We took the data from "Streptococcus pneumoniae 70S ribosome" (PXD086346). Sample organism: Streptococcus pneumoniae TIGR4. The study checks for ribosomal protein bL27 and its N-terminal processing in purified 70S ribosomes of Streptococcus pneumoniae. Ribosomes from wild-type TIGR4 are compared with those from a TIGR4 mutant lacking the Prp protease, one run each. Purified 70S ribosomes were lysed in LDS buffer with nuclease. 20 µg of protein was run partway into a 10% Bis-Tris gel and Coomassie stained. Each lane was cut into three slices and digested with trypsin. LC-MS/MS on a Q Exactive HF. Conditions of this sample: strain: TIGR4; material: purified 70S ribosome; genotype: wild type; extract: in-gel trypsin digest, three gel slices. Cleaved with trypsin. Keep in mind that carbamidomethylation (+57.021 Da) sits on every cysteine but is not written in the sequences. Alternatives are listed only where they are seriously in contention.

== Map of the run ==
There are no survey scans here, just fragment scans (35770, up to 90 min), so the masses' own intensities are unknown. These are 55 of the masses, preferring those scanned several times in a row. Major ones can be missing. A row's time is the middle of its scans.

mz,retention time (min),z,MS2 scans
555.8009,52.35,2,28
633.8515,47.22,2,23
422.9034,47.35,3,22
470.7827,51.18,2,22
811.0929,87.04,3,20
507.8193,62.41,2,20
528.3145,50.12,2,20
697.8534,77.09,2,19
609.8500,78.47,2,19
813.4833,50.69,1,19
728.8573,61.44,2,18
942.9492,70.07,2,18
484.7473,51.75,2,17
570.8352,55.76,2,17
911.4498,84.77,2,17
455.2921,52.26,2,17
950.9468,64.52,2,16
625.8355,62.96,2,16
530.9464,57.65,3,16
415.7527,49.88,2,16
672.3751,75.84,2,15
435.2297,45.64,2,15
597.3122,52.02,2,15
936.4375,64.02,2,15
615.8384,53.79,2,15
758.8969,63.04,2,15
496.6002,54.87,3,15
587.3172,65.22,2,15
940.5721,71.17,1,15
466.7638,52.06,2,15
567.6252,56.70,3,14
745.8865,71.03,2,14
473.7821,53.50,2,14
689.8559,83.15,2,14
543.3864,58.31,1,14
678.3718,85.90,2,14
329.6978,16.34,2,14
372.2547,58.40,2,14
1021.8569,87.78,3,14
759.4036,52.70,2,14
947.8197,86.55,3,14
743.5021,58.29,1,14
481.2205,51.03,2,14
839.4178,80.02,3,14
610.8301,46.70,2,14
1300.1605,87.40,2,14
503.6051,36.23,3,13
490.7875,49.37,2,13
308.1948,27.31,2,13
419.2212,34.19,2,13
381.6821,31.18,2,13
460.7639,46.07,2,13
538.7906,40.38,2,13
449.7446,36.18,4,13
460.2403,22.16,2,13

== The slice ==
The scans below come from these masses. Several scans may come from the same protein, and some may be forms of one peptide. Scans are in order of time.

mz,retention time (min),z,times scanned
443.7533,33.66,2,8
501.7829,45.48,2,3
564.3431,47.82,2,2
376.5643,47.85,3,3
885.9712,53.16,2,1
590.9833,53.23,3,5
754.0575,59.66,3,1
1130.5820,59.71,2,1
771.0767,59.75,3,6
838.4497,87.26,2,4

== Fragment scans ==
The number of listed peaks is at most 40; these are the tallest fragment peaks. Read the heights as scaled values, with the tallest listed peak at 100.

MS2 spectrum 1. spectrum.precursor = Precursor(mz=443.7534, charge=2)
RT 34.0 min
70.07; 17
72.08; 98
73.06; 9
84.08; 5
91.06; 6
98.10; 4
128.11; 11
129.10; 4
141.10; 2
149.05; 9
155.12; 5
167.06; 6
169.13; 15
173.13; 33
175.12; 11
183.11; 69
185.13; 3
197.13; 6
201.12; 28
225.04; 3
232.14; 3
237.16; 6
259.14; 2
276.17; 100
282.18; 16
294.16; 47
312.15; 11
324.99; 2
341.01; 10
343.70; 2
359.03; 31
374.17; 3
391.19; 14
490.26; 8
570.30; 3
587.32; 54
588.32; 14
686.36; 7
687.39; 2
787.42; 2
Ranked matches:
1. VTVPVDTR: very high
What each peak is:
  276.17 y2
  72.08 imm. V
  183.11 b2-H2O
  587.32 y5
  294.16 y5++
  173.13 a2
  201.12 b2
  70.07 imm. P
  282.18 b3-H2O
  169.13 int VP-CO
  391.19 y3
  312.15 int PVD
  175.12 y1
  490.26 y4
  197.13 int VP
  374.17 y3-NH3
  570.30 y5-NH3
  259.14 y2-NH3
  343.70 y6++
  787.42 y7

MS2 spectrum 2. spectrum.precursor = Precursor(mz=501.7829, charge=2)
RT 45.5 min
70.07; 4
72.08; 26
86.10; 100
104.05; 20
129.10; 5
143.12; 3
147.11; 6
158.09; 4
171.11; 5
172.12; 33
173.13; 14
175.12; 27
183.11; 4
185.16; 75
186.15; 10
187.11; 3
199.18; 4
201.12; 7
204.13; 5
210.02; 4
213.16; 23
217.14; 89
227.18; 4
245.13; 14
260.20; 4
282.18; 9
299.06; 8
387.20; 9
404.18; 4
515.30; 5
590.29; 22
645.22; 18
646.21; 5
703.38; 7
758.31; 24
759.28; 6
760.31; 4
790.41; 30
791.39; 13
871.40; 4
Ranked matches:
1. IVSISVNDR: very high
What each peak is:
  86.10 imm. L/I
  185.16 a2
  790.41 y7
  175.12 y1
  72.08 imm. V
  213.16 b2
  590.29 y5
  173.13 int SI-CO
  282.18 b3-H2O
  703.38 y6
  201.12 int SI
  183.11 int SI-H2O
  158.09 y1-NH3
  404.18 y3
  187.11 int VS

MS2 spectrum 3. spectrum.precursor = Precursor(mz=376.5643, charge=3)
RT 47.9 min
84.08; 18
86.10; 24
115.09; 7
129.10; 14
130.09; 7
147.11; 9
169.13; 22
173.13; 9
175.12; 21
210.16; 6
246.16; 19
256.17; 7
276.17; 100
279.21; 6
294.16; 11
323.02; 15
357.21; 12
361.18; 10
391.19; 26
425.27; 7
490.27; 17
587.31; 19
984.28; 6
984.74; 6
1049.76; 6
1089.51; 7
Relative to scan 1, this peptide measures about 241.18 Da heavier. Shared peaks include that scan's y1, y2, y3, y4, y5 and y5++.
Ranked matches:
1. IKVTVPVDTR: very high
What each peak is:
  276.17 y2
  391.19 y3
  86.10 imm. L/I
  175.12 y1
  587.31 y5
  84.08 imm. K-NH3
  490.27 y4
  294.16 y5++
  425.27 b4-NH3

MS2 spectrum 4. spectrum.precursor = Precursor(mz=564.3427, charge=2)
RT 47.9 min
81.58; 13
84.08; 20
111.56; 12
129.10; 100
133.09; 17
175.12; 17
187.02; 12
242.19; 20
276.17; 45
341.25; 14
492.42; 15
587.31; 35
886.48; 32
Same neutral mass as scan 3, at another charge and at about the same time. The peaks in common include that scan's y1, y2 and y5.
Ranked matches:
1. IKVTVPVDTR: very high
What each peak is:
  276.17 y2
  587.31 y5
  886.48 y8
  242.19 b2
  84.08 imm. K-NH3
  175.12 y1
  341.25 b3

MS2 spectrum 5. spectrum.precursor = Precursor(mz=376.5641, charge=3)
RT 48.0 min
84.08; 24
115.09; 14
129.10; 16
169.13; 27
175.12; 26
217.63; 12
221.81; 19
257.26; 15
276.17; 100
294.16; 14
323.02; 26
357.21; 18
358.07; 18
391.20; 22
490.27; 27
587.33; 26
Same precursor as scan 3 and at about the same time. Shared peaks include scan 3's y1, y2, y3, y4 and y5++.
Ranked matches:
1. IKVTVPVDTR: very high
What each peak is:
  276.17 y2
  490.27 y4
  175.12 y1
  84.08 imm. K-NH3
  391.20 y3
  294.16 y5++

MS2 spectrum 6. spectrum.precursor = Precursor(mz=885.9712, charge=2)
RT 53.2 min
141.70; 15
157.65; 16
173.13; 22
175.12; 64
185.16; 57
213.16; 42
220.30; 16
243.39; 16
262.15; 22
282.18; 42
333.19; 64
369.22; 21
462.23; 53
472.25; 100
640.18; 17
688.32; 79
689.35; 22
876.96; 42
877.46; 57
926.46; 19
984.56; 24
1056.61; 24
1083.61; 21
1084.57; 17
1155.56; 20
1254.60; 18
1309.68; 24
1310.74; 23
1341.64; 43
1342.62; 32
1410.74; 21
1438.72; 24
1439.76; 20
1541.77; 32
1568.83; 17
Ranked matches:
1. IVSISVNDRVPEEASR: high
What each peak is:
  472.25 y8++
  688.32 y6
  333.19 y3
  175.12 y1
  185.16 a2
  877.46 precursor-NH3++
  462.23 y4
  1341.64 y12-NH3
  213.16 b2
  282.18 b3-H2O
  876.96 precursor-H2O++
  1083.61 b10
  926.46 y8-NH3
  1254.60 y11-NH3

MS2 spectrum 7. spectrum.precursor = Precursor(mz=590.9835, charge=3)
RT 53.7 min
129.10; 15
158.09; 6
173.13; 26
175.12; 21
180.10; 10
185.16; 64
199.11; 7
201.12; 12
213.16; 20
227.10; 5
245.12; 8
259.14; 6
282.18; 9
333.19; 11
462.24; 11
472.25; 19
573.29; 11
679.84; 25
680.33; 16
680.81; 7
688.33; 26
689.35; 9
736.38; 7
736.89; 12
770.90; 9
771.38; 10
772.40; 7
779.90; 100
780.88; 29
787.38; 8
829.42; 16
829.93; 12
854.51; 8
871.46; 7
Same neutral mass as scan 6, in a different charge state. Shared peaks include scan 6's b2, y1, y3, y6 and y8++.
Ranked matches:
1. IVSISVNDRVPEEASR: very high
What each peak is:
  779.90 y14++
  185.16 a2
  688.33 y6
  173.13 int SI-CO
  679.84 y12++
  175.12 y1
  213.16 b2
  472.25 y8++
  829.42 y15++
  201.12 int SI
  333.19 y3
  771.38 y14-NH3++
  770.90 y14-H2O++
  282.18 b3-H2O
  245.12 y2-NH3
  736.38 y13++
  199.11 int PE-CO
  158.09 y1-NH3
  227.10 int PE

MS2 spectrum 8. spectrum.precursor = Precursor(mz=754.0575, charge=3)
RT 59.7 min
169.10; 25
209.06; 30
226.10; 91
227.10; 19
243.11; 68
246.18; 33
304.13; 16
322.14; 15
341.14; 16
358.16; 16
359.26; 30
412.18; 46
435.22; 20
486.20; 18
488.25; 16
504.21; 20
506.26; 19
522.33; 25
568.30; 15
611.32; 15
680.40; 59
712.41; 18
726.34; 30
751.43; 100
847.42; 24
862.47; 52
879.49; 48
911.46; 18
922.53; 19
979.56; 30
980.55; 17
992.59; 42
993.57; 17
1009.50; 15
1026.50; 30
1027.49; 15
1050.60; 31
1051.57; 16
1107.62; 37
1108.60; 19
Ranked matches:
1. NQGDKPGLTNQDLQAGTYLVK: high
What each peak is:
  751.43 y7
  243.11 b2
  680.40 y6
  862.47 y8-NH3
  879.49 y8
  992.59 y9
  1107.62 y10
  246.18 y2
  522.33 y4
  435.22 int GTYL
  911.46 b9
  304.13 int GTY-H2O
  611.32 int PGLTNQ
  322.14 int GTY

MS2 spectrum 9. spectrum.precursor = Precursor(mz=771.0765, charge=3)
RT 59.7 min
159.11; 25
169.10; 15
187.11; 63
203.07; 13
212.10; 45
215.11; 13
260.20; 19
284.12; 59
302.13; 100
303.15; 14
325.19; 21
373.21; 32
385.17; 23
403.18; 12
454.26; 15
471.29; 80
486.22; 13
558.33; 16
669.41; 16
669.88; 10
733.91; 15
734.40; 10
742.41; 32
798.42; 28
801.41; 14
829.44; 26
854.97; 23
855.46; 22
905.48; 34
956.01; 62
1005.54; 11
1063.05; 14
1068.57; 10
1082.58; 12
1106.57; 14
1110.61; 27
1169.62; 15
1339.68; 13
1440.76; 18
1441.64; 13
Ranked matches:
1. VSDVTTLEEARPAISPSSPNIK: high
What each peak is:
  302.13 b3
  471.29 y4
  187.11 b2
  956.01 y18++
  284.12 b3-H2O
  212.10 int PN
  905.48 y17++
  742.41 y7
  798.42 y15++
  1110.61 y11
  829.44 y8
  159.11 a2
  854.97 y16++
  325.19 int PNI
  260.20 y2
  558.33 y5
  733.91 y14++
  169.10 b2-H2O
  454.26 y4-NH3
  1063.05 y20++
  1106.57 y21++
  403.18 int SDVT
  1005.54 y19++

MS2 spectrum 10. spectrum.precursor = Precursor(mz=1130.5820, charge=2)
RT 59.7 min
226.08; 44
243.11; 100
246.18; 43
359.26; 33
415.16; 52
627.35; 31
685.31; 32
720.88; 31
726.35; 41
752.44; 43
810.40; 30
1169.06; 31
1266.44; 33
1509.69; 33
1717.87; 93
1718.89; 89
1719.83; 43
Ranked matches:
1. NQGDKPGLTNQDLQAGTYLVK: low
What each peak is:
  243.11 b2
  415.16 b4
  246.18 y2
  810.40 b8

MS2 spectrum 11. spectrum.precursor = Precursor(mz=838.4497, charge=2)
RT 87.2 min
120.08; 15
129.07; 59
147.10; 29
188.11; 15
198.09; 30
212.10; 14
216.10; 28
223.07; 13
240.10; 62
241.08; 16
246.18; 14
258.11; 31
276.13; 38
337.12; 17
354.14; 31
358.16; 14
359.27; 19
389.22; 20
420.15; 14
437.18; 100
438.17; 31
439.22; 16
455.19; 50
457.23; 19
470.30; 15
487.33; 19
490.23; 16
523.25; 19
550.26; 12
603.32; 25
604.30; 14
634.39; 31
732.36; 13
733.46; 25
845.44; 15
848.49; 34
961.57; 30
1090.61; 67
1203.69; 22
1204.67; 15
Ranked matches:
1. EQNTIEIDVFQLVK: very high
What each peak is:
  1090.61 y9
  240.10 b2-H2O
  455.19 b4-H2O
  276.13 int FQ
  848.49 y7
  354.14 b3-H2O
  634.39 y5
  258.11 b2
  961.57 y8
  198.09 int NT-H2O
  216.10 int NT
  733.46 y6
  1203.69 y10
  389.22 int FQL
  457.23 int EIDV
  487.33 y4
  359.27 y3
  490.23 int DVFQ
  241.08 b2-NH3
  120.08 imm. F
  470.30 y4-NH3
  246.18 y2
  358.16 int EID

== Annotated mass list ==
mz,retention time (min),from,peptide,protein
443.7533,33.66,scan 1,VTVPVDTR,cpsC
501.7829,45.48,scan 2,IVSISVNDR,cpsC
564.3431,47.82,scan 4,IKVTVPVDTR,cpsC
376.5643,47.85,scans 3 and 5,IKVTVPVDTR,cpsC
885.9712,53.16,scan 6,IVSISVNDRVPEEASR,cpsC
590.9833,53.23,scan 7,IVSISVNDRVPEEASR,cpsC
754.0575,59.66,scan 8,NQGDKPGLTNQDLQAGTYLVK,cpsC
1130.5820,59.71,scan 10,NQGDKPGLTNQDLQAGTYLVK (uncertain),"cpsC, if the peptide is right"
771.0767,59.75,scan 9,VSDVTTLEEARPAISPSSPNIK,cpsC
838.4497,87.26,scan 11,EQNTIEIDVFQLVK,cpsC

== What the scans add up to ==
- Scans 1, 2, 3, 4, 5, 6, 7, 8, 9 and 11: 7 peptides of Capsular polysaccharide biosynthesis protein CpsC (cpsC, Q97SJ6). These scans cover residues 3-16, 60-80, 112-137 and 156-177 of its 230 residues. Scan 10 may belong here too.